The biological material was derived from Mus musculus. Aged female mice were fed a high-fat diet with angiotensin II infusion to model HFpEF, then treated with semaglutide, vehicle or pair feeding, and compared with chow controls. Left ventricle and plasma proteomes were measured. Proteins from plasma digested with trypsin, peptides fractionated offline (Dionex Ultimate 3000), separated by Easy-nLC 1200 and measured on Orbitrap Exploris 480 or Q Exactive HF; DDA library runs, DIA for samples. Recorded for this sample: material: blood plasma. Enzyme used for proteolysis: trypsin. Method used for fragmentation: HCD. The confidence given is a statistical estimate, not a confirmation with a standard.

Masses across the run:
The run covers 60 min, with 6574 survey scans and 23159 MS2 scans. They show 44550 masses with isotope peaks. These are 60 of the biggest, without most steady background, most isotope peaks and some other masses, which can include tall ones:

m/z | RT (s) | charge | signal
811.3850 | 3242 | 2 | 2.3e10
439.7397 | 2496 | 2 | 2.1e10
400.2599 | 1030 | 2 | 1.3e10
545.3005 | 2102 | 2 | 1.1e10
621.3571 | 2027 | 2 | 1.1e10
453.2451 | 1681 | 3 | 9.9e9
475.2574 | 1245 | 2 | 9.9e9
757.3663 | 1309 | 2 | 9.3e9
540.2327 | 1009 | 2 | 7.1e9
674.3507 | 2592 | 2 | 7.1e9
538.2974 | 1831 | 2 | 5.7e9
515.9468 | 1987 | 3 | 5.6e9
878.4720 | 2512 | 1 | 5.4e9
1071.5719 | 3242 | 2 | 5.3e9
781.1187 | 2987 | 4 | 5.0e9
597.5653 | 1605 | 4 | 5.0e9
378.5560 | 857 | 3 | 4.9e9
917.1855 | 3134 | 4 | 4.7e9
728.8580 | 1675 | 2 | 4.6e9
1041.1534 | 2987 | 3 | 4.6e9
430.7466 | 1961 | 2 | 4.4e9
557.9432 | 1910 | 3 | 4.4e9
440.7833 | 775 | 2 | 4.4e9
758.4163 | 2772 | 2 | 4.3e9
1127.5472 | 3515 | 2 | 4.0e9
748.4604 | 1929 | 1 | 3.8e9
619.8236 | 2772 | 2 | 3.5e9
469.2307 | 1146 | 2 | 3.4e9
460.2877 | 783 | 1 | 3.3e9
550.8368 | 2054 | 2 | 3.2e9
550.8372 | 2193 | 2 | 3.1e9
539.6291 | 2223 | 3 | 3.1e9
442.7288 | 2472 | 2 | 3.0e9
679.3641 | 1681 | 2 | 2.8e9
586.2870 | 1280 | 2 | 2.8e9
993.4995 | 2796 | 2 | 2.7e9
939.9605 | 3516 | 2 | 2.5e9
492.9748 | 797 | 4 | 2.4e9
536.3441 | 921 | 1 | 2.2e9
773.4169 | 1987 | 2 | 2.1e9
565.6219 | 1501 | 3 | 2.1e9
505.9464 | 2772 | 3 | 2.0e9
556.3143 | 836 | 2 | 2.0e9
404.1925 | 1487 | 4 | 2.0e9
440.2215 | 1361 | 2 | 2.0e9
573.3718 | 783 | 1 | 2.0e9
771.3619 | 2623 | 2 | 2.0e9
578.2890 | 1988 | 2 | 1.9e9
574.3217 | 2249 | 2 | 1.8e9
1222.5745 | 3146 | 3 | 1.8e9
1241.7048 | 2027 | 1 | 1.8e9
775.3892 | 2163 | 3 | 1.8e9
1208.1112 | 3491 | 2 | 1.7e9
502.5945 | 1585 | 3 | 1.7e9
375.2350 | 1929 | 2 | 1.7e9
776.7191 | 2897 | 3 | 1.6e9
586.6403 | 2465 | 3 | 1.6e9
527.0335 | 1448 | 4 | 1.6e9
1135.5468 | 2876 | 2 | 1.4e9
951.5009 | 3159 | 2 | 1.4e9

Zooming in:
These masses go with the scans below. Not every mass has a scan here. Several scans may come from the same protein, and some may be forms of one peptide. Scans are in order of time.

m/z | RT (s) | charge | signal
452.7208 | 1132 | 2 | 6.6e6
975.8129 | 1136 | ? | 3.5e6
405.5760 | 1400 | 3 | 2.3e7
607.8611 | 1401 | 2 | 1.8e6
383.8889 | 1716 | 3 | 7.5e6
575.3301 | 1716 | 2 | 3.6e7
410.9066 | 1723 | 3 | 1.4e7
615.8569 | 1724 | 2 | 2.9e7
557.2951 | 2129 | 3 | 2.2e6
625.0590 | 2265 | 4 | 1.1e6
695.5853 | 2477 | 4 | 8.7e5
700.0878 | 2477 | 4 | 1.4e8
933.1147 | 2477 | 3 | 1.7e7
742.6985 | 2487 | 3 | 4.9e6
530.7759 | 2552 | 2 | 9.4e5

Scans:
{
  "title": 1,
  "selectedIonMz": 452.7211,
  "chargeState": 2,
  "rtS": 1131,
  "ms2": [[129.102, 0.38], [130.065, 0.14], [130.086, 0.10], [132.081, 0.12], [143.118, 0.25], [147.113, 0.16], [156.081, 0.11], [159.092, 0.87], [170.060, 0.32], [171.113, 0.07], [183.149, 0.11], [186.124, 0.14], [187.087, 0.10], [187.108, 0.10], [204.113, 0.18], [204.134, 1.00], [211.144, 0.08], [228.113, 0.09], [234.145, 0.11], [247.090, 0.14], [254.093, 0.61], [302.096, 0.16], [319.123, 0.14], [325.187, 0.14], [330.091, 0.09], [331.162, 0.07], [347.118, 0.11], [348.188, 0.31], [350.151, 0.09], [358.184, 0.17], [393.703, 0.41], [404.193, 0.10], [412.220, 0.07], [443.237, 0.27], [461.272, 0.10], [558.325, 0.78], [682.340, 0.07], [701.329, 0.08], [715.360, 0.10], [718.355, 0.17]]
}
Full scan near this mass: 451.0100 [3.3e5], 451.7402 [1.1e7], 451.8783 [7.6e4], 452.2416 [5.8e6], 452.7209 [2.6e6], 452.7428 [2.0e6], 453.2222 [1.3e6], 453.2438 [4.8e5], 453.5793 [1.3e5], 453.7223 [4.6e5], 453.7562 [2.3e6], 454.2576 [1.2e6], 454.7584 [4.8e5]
What it could be:
* WC[Carbamidomethyl]PINSK (99%)
Peaks accounted for: {"147.113": "y1", "234.145": "y2", "348.188": "y3", "461.272": "y4", "558.325": "y5", "718.355": "y6", "347.118": "b2", "129.102": "y1-H2O", "130.086": "y1-NH3", "331.162": "y3-NH3", "701.329": "y6-NH3", "319.123": "a2", "325.187": "int. PIN", "412.220": "int. PINS", "159.092": "Imm-W"}

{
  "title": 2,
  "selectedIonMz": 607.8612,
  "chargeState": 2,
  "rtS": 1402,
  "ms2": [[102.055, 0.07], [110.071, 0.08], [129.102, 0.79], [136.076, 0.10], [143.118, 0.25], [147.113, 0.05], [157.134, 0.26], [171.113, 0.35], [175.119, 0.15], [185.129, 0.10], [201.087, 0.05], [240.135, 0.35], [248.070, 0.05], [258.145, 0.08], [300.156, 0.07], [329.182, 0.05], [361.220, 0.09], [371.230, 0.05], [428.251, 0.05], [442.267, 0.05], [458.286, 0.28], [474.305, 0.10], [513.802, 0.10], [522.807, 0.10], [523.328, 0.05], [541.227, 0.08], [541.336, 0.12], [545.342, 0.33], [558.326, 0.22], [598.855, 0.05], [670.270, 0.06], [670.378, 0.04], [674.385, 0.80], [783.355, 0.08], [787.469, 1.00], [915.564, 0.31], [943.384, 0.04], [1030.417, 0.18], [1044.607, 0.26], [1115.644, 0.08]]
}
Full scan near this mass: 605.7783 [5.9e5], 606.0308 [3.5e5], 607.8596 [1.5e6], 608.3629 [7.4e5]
What it could be:
* VAEKLEALSVR (99%)
Peaks accounted for: {"175.119": "y1", "361.220": "y3", "474.305": "y4", "545.342": "y5", "674.385": "y6", "787.469": "y7", "915.564": "y8", "458.286": "y8++", "1044.607": "y9", "522.807": "y9++", "1115.644": "y10", "558.326": "y10++", "171.113": "b2", "300.156": "b3", "428.251": "b4", "541.336": "b5", "670.378": "b6", "329.182": "y6-NH3++", "513.802": "y9-H2O++", "523.328": "b5-H2O", "143.118": "a2", "598.855": "parent-H2O++", "157.134": "int. AL-CO", "185.129": "int. AL", "201.087": "int. AE", "240.135": "int. EK-H2O", "258.145": "int. EK", "371.230": "int. EKL", "442.267": "int. AEKL", "102.055": "Imm-E"}

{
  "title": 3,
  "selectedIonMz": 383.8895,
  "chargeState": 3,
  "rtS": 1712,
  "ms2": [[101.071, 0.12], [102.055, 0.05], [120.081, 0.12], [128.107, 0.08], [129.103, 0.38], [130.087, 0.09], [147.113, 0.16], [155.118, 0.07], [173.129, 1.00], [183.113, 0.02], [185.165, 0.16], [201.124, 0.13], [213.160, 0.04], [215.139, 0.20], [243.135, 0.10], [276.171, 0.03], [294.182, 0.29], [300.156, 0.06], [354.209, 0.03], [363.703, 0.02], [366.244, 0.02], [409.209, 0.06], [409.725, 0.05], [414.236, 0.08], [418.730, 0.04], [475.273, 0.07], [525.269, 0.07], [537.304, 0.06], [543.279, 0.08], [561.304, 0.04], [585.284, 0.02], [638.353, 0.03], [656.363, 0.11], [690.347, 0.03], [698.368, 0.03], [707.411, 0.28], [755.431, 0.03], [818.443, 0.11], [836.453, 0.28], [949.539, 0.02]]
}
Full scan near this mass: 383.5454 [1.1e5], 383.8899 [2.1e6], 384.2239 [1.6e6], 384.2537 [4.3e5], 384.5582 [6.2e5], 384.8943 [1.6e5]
What it could be:
* TVIEGLKDFK (99%)
Peaks accounted for: {"147.113": "y1", "294.182": "y2", "409.209": "y3", "537.304": "y4", "707.411": "y6", "354.209": "y6++", "836.453": "y7", "418.730": "y7++", "949.539": "y8", "475.273": "y8++", "201.124": "b2", "129.103": "y1-H2O", "130.087": "y1-NH3", "276.171": "y2-H2O", "818.443": "y7-H2O", "409.725": "y7-H2O++", "183.113": "b2-H2O", "173.129": "a2", "185.165": "int. VI-CO", "213.160": "int. VI", "215.139": "int. IE-CO", "243.135": "int. IE", "300.156": "int. IEG", "414.236": "int. GLKD", "102.055": "Imm-E", "120.081": "Imm-F"}

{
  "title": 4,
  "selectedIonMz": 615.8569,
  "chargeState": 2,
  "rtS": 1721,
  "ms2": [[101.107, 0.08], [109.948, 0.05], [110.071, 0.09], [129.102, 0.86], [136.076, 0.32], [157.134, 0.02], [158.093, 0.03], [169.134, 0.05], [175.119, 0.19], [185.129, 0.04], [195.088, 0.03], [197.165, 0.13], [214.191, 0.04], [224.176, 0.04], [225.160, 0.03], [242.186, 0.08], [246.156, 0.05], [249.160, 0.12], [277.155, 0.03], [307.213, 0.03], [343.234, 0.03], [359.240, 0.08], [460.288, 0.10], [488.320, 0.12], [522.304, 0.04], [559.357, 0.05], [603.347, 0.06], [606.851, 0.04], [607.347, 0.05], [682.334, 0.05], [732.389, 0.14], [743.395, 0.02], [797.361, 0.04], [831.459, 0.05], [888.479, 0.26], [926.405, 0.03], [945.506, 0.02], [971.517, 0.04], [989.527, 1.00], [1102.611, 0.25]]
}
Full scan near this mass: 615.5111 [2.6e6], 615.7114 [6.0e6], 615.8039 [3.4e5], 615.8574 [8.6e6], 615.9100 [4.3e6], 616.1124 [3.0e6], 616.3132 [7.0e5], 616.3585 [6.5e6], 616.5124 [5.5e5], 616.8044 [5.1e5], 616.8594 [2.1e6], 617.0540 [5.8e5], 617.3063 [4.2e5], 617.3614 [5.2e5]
What it could be:
* KITGVEDIISR (99%)
Peaks accounted for: {"175.119": "y1", "488.320": "y4", "603.347": "y5", "732.389": "y6", "831.459": "y7", "888.479": "y8", "989.527": "y9", "1102.611": "y10", "242.186": "b2", "343.234": "b3", "743.395": "b7", "158.093": "y1-NH3", "971.517": "y9-H2O", "224.176": "b2-H2O", "225.160": "b2-NH3", "101.107": "a1", "214.191": "a2", "606.851": "parent-H2O++", "607.347": "parent-NH3++"}

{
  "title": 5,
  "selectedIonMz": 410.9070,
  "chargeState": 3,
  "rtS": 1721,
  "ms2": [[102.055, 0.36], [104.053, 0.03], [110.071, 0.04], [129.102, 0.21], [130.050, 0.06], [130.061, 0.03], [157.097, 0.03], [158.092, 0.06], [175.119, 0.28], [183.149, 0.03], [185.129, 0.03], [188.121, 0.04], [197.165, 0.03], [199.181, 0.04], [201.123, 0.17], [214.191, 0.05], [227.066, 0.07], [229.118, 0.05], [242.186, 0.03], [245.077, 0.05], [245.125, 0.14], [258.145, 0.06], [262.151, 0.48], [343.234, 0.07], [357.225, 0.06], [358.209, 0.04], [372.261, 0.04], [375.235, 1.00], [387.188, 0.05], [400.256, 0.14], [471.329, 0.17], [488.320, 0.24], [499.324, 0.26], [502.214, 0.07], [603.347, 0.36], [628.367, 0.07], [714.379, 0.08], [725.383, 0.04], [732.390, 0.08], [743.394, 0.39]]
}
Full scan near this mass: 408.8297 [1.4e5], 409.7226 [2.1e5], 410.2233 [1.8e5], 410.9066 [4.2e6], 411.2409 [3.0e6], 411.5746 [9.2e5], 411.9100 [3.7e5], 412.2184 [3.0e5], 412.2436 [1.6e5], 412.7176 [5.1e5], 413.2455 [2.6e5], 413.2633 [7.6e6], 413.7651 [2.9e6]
The same neutral mass as scan 4, at another charge and at about the same time. The peaks in common include scan 4's b2, b3, b7, y1, y4, y5 and y6.
What it could be:
* KITGVEDIISR (99%)
Peaks accounted for: {"175.119": "y1", "262.151": "y2", "375.235": "y3", "188.121": "y3++", "488.320": "y4", "603.347": "y5", "732.390": "y6", "242.186": "b2", "343.234": "b3", "400.256": "b4", "499.324": "b5", "628.367": "b6", "743.394": "b7", "158.092": "y1-NH3", "245.125": "y2-NH3", "357.225": "y3-H2O", "358.209": "y3-NH3", "714.379": "y6-H2O", "725.383": "b7-H2O", "214.191": "a2", "372.261": "a4", "471.329": "a5", "129.102": "int. GV-CO", "157.097": "int. GV", "201.123": "int. IS", "227.066": "int. ED-H2O", "229.118": "int. VE", "245.077": "int. ED", "258.145": "int. TGV", "387.188": "int. TGVE", "102.055": "Imm-E"}

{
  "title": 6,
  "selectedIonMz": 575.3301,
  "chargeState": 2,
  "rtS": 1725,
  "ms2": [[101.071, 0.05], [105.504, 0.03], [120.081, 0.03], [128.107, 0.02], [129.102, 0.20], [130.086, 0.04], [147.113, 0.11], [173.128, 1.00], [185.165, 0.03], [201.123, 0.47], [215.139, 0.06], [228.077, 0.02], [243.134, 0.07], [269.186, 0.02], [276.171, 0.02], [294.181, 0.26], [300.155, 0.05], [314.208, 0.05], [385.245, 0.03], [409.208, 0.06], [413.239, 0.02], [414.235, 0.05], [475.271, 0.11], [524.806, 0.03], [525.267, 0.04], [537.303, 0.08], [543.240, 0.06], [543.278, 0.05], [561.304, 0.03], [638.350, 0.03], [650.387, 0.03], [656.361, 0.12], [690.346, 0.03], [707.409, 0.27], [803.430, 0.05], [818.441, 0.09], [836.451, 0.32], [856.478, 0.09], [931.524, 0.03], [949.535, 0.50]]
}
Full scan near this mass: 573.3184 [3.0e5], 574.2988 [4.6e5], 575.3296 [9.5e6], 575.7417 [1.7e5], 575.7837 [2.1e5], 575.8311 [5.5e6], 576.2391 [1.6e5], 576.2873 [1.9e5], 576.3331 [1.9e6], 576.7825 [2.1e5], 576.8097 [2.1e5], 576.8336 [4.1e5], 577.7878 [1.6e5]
The same neutral mass as scan 3, in a different charge state and at about the same time. Shared peaks include that scan's y1, y2, y3, y4, y6, y7, y8 and y8++.
What it could be:
* TVIEGLKDFK (99%)
Peaks accounted for: {"147.113": "y1", "294.181": "y2", "409.208": "y3", "537.303": "y4", "650.387": "y5", "707.409": "y6", "836.451": "y7", "949.535": "y8", "475.271": "y8++", "524.806": "y9++", "201.123": "b2", "314.208": "b3", "856.478": "b8", "129.102": "y1-H2O", "130.086": "y1-NH3", "276.171": "y2-H2O", "818.441": "y7-H2O", "931.524": "y8-H2O", "173.128": "a2", "215.139": "int. IE-CO", "243.134": "int. IE", "300.155": "int. IEG", "413.239": "int. IEGL", "414.235": "int. GLKD", "120.081": "Imm-F"}

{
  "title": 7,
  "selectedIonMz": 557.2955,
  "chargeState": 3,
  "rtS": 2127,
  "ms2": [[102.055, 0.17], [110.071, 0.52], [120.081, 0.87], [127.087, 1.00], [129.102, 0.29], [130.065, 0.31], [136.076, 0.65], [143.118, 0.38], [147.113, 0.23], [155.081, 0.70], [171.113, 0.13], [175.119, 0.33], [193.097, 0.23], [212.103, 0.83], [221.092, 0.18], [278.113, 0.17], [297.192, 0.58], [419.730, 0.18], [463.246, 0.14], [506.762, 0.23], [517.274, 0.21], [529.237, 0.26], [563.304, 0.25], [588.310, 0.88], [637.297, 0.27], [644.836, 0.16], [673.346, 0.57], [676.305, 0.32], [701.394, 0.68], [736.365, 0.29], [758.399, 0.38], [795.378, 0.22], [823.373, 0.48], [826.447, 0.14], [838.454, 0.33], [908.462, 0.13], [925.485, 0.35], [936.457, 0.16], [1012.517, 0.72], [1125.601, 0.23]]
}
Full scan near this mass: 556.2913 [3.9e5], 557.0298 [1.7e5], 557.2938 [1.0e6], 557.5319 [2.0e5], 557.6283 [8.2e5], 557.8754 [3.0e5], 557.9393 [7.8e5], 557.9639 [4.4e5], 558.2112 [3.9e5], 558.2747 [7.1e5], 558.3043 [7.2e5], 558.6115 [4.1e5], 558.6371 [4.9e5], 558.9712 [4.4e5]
What it could be:
* GPGLGYLSSHIANVER (99%)
Peaks accounted for: {"175.119": "y1", "517.274": "y4", "588.310": "y5", "701.394": "y6", "838.454": "y7", "419.730": "y7++", "925.485": "y8", "463.246": "y8++", "1012.517": "y9", "506.762": "y9++", "1125.601": "y10", "563.304": "y10++", "644.836": "y11++", "673.346": "y12++", "758.399": "y14++", "155.081": "b2", "212.103": "b3", "908.462": "y8-NH3", "127.087": "a2", "143.118": "int. GL-CO", "171.113": "int. GL", "193.097": "int. GY-CO", "221.092": "int. GY", "102.055": "Imm-E", "110.071": "Imm-H", "136.076": "Imm-Y"}

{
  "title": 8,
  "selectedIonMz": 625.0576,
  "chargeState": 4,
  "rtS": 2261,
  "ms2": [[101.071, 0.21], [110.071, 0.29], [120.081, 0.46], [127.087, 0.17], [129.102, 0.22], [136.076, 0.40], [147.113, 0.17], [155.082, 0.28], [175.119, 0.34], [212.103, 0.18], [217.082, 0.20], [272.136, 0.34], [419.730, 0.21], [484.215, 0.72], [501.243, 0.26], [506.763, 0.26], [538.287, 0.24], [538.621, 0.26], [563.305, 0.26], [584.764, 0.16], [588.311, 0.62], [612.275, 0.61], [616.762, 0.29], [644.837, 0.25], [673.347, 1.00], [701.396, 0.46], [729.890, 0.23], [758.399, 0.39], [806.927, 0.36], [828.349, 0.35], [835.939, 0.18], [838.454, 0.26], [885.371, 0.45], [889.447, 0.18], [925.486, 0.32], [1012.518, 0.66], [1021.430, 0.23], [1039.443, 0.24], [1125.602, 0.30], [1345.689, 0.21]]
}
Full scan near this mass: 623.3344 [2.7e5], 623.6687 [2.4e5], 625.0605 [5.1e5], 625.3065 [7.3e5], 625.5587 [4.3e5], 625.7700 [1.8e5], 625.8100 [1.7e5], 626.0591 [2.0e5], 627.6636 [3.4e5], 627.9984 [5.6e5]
Compared with scan 7, the neutral mass is about 827.34 Da heavier. Shared peaks include that scan's y8, y9, y9++, y10, y10++, y11++, y12++ and y14++. Shifted by that mass: that scan's b3 to 1039.443 (b10 here).
What it could be:
* RDPDQTDGPGLGYLSSHIANVER (99%)
Peaks accounted for: {"175.119": "y1", "588.311": "y5", "701.396": "y6", "838.454": "y7", "419.730": "y7++", "925.486": "y8", "1012.518": "y9", "506.763": "y9++", "1125.602": "y10", "563.305": "y10++", "644.837": "y11++", "1345.689": "y12", "673.347": "y12++", "729.890": "y13++", "758.399": "y14++", "806.927": "y15++", "538.287": "y15+++", "272.136": "b2", "484.215": "b4", "612.275": "b5", "828.349": "b7", "885.371": "b8", "1039.443": "b10", "1021.430": "b10-H2O", "127.087": "int. GP-CO", "155.082": "int. GP", "212.103": "int. GPG", "217.082": "int. TD", "101.071": "Imm-Q", "110.071": "Imm-H", "136.076": "Imm-Y", "538.621": "y15+++ 13C"}

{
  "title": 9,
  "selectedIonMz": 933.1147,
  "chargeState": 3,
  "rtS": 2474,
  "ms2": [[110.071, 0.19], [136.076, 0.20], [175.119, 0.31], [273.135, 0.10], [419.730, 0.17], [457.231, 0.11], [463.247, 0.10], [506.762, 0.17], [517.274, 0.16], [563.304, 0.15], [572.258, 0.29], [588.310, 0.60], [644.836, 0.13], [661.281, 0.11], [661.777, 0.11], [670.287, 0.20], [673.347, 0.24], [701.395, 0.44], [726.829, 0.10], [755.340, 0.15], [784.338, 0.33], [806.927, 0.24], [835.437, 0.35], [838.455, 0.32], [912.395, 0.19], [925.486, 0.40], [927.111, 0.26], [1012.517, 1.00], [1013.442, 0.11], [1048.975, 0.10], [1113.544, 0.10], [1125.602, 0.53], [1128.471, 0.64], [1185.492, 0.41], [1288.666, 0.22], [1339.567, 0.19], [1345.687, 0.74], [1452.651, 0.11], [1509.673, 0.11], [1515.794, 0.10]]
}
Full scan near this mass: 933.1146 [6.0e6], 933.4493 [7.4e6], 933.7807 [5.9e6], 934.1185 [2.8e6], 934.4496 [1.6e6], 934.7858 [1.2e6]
Compared with scan 8, this peptide measures about 300.12 Da heavier. Recurring here: scan 8's y9, y9++, y10, y10++, y11++, y12, y12++ and y15++. Moved by the same mass: scan 8's b2 to 572.258 (b4 here), b4 to 784.338 (b6 here), b5 to 912.395 (b7 here), b7 to 1128.471 (b9 here), b8 to 1185.492 (b10 here).
What it could be:
* NWRDPDQTDGPGLGYLSSHIANVER (99%)
Peaks accounted for: {"175.119": "y1", "517.274": "y4", "588.310": "y5", "701.395": "y6", "838.455": "y7", "419.730": "y7++", "925.486": "y8", "463.247": "y8++", "1012.517": "y9", "506.762": "y9++", "1125.602": "y10", "563.304": "y10++", "1288.666": "y11", "644.836": "y11++", "1345.687": "y12", "673.347": "y12++", "1515.794": "y14", "806.927": "y15++", "835.437": "y16++", "1113.544": "y21++", "457.231": "b3", "572.258": "b4", "784.338": "b6", "912.395": "b7", "1013.442": "b8", "1128.471": "b9", "1185.492": "b10", "1339.567": "b12", "670.287": "b12++", "1452.651": "b13", "726.829": "b13++", "1509.673": "b14", "755.340": "b14++", "1048.975": "b19++", "661.281": "b12-H2O++", "661.777": "b12-NH3++", "273.135": "a2", "927.111": "parent-H2O+++", "110.071": "Imm-H", "136.076": "Imm-Y"}

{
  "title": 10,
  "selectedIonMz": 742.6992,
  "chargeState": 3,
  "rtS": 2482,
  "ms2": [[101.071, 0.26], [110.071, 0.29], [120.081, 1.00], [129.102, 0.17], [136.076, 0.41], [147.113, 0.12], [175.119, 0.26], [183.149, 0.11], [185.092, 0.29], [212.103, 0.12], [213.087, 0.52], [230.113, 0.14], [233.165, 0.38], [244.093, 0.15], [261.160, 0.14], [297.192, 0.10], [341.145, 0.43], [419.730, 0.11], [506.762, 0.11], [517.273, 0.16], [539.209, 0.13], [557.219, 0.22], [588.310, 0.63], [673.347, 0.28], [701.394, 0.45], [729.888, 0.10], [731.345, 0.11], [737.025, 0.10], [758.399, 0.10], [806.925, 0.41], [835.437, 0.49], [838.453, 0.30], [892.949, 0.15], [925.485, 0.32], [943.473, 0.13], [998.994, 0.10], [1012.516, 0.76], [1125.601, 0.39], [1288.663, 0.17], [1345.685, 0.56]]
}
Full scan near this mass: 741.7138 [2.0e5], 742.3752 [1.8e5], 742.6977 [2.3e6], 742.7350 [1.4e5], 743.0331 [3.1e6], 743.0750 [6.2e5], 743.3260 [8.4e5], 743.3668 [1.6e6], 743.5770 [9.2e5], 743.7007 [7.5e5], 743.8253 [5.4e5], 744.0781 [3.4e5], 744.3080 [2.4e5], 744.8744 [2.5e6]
Compared with scan 8, the neutral mass is about 271.13 Da lighter. The peaks in common include scan 8's y9, y9++, y10, y12, y12++, y13++, y14++ and y15++. Shifted by that mass: scan 8's b4 to 213.087 (b2 here), b5 to 341.145 (b3 here), b7 to 557.219 (b5 here).
What it could be:
* PDQTDGPGLGYLSSHIANVER (99%)
Peaks accounted for: {"175.119": "y1", "517.273": "y4", "588.310": "y5", "701.394": "y6", "838.453": "y7", "419.730": "y7++", "925.485": "y8", "1012.516": "y9", "506.762": "y9++", "1125.601": "y10", "1288.663": "y11", "1345.685": "y12", "673.347": "y12++", "729.888": "y13++", "758.399": "y14++", "806.925": "y15++", "835.437": "y16++", "892.949": "y17++", "943.473": "y18++", "213.087": "b2", "341.145": "b3", "557.219": "b5", "998.994": "y19-NH3++", "539.209": "b5-H2O", "185.092": "a2", "737.025": "parent-NH3+++", "212.103": "int. GPG", "230.113": "int. QT", "244.093": "int. DQ", "101.071": "Imm-Q", "110.071": "Imm-H", "136.076": "Imm-Y"}

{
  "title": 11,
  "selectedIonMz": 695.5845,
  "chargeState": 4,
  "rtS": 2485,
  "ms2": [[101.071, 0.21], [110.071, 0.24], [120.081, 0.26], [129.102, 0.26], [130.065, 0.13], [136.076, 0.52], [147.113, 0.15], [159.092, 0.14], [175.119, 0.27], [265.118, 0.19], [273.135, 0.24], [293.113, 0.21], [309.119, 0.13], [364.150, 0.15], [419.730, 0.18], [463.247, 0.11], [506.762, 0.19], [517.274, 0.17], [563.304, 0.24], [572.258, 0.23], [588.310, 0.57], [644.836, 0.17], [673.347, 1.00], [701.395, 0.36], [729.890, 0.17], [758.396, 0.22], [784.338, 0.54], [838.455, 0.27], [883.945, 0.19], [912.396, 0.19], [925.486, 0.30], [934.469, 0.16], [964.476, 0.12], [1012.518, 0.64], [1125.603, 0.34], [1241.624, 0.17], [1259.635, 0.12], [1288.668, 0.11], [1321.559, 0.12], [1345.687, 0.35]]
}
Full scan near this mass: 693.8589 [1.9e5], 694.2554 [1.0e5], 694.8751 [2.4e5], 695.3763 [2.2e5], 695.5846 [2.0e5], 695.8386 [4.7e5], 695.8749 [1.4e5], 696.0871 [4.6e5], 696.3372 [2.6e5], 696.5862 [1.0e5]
Against scan 9, the neutral mass is about 18.01 Da lighter. The peaks in common include that scan's y9, y9++, y10, y10++, y11, y11++, y12 and y12++. Shifted by that mass: that scan's b12 to 1321.559.
What it could be:
* NWRDPDQTD[Dehydrated]GPGLGYLSSHIANVER (80%)
Peaks accounted for: {"175.119": "y1", "517.274": "y4", "588.310": "y5", "701.395": "y6", "838.455": "y7", "419.730": "y7++", "925.486": "y8", "463.247": "y8++", "1012.518": "y9", "506.762": "y9++", "1125.603": "y10", "563.304": "y10++", "1288.668": "y11", "644.836": "y11++", "1345.687": "y12", "673.347": "y12++", "729.890": "y13++", "758.396": "y14++", "883.945": "y17++", "934.469": "y18++", "572.258": "b4", "784.338": "b6", "912.396": "b7", "1321.559": "b12", "273.135": "a2", "309.119": "int. D[Dehydrated]GPG", "101.071": "Imm-Q", "110.071": "Imm-H", "136.076": "Imm-Y", "159.092": "Imm-W"}

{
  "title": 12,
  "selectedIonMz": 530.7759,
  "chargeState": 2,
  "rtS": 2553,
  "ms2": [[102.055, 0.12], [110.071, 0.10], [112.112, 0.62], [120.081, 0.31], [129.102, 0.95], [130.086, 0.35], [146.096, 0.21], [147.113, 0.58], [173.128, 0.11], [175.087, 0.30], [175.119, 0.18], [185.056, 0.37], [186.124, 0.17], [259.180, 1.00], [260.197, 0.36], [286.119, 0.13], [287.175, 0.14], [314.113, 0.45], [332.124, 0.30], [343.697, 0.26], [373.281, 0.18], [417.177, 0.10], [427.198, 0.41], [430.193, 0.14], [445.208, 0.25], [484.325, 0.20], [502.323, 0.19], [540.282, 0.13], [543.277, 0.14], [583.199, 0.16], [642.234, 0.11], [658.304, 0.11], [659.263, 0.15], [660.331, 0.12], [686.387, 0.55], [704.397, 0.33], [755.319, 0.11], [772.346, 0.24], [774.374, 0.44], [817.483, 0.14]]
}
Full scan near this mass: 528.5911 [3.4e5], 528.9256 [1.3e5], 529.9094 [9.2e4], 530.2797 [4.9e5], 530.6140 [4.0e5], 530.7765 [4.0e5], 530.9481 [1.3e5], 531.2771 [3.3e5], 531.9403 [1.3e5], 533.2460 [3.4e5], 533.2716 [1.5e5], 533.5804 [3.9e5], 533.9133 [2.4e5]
What it could be:
* [Delta:H(2)C(2)]-FLNAENAQK (35%)
Peaks accounted for: {"147.113": "y1", "660.331": "y6", "774.374": "y7", "287.175": "b2", "129.102": "y1-H2O", "130.086": "y1-NH3", "146.096": "a1", "259.180": "a2", "102.055": "Imm-E", "120.081": "Imm-F"}

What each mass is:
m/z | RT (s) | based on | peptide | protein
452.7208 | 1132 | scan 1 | WC[Carbamidomethyl]PINSK | Adgre5
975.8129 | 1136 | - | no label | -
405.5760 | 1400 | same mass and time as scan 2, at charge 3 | VAEKLEALSVR | Ranbp1
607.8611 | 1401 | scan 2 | VAEKLEALSVR | Ranbp1
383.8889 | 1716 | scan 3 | TVIEGLKDFK | C8a
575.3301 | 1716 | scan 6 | TVIEGLKDFK | C8a
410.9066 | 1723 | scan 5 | KITGVEDIISR | C8a
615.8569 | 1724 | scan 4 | KITGVEDIISR | C8a
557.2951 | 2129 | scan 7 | GPGLGYLSSHIANVER | Gsn
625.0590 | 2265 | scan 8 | RDPDQTDGPGLGYLSSHIANVER | Gsn
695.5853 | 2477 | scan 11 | NWRDPDQTD[Dehydrated]GPGLGYLSSHIANVER (uncertain) | Gsn, if the peptide is right
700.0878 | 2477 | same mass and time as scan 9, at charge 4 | NWRDPDQTDGPGLGYLSSHIANVER | Gsn
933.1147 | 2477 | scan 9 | NWRDPDQTDGPGLGYLSSHIANVER | Gsn
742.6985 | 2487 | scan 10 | PDQTDGPGLGYLSSHIANVER | Gsn
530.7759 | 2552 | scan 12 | [Delta:H(2)C(2)]-FLNAENAQK (only a guess) | Ranbp1, if the peptide is right

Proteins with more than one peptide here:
- Scans 3, 4, 5 and 6: 2 peptides of Complement component C8 alpha chain (C8a, Q8K182). These scans cover residues 412-422 and 531-540 of its 587 residues.
- Scans 7, 8, 9 and 10: 4 peptides of Gelsolin (Gsn, P13020). These scans cover residues 393-417 of its 780 residues. Scan 11 may belong here too.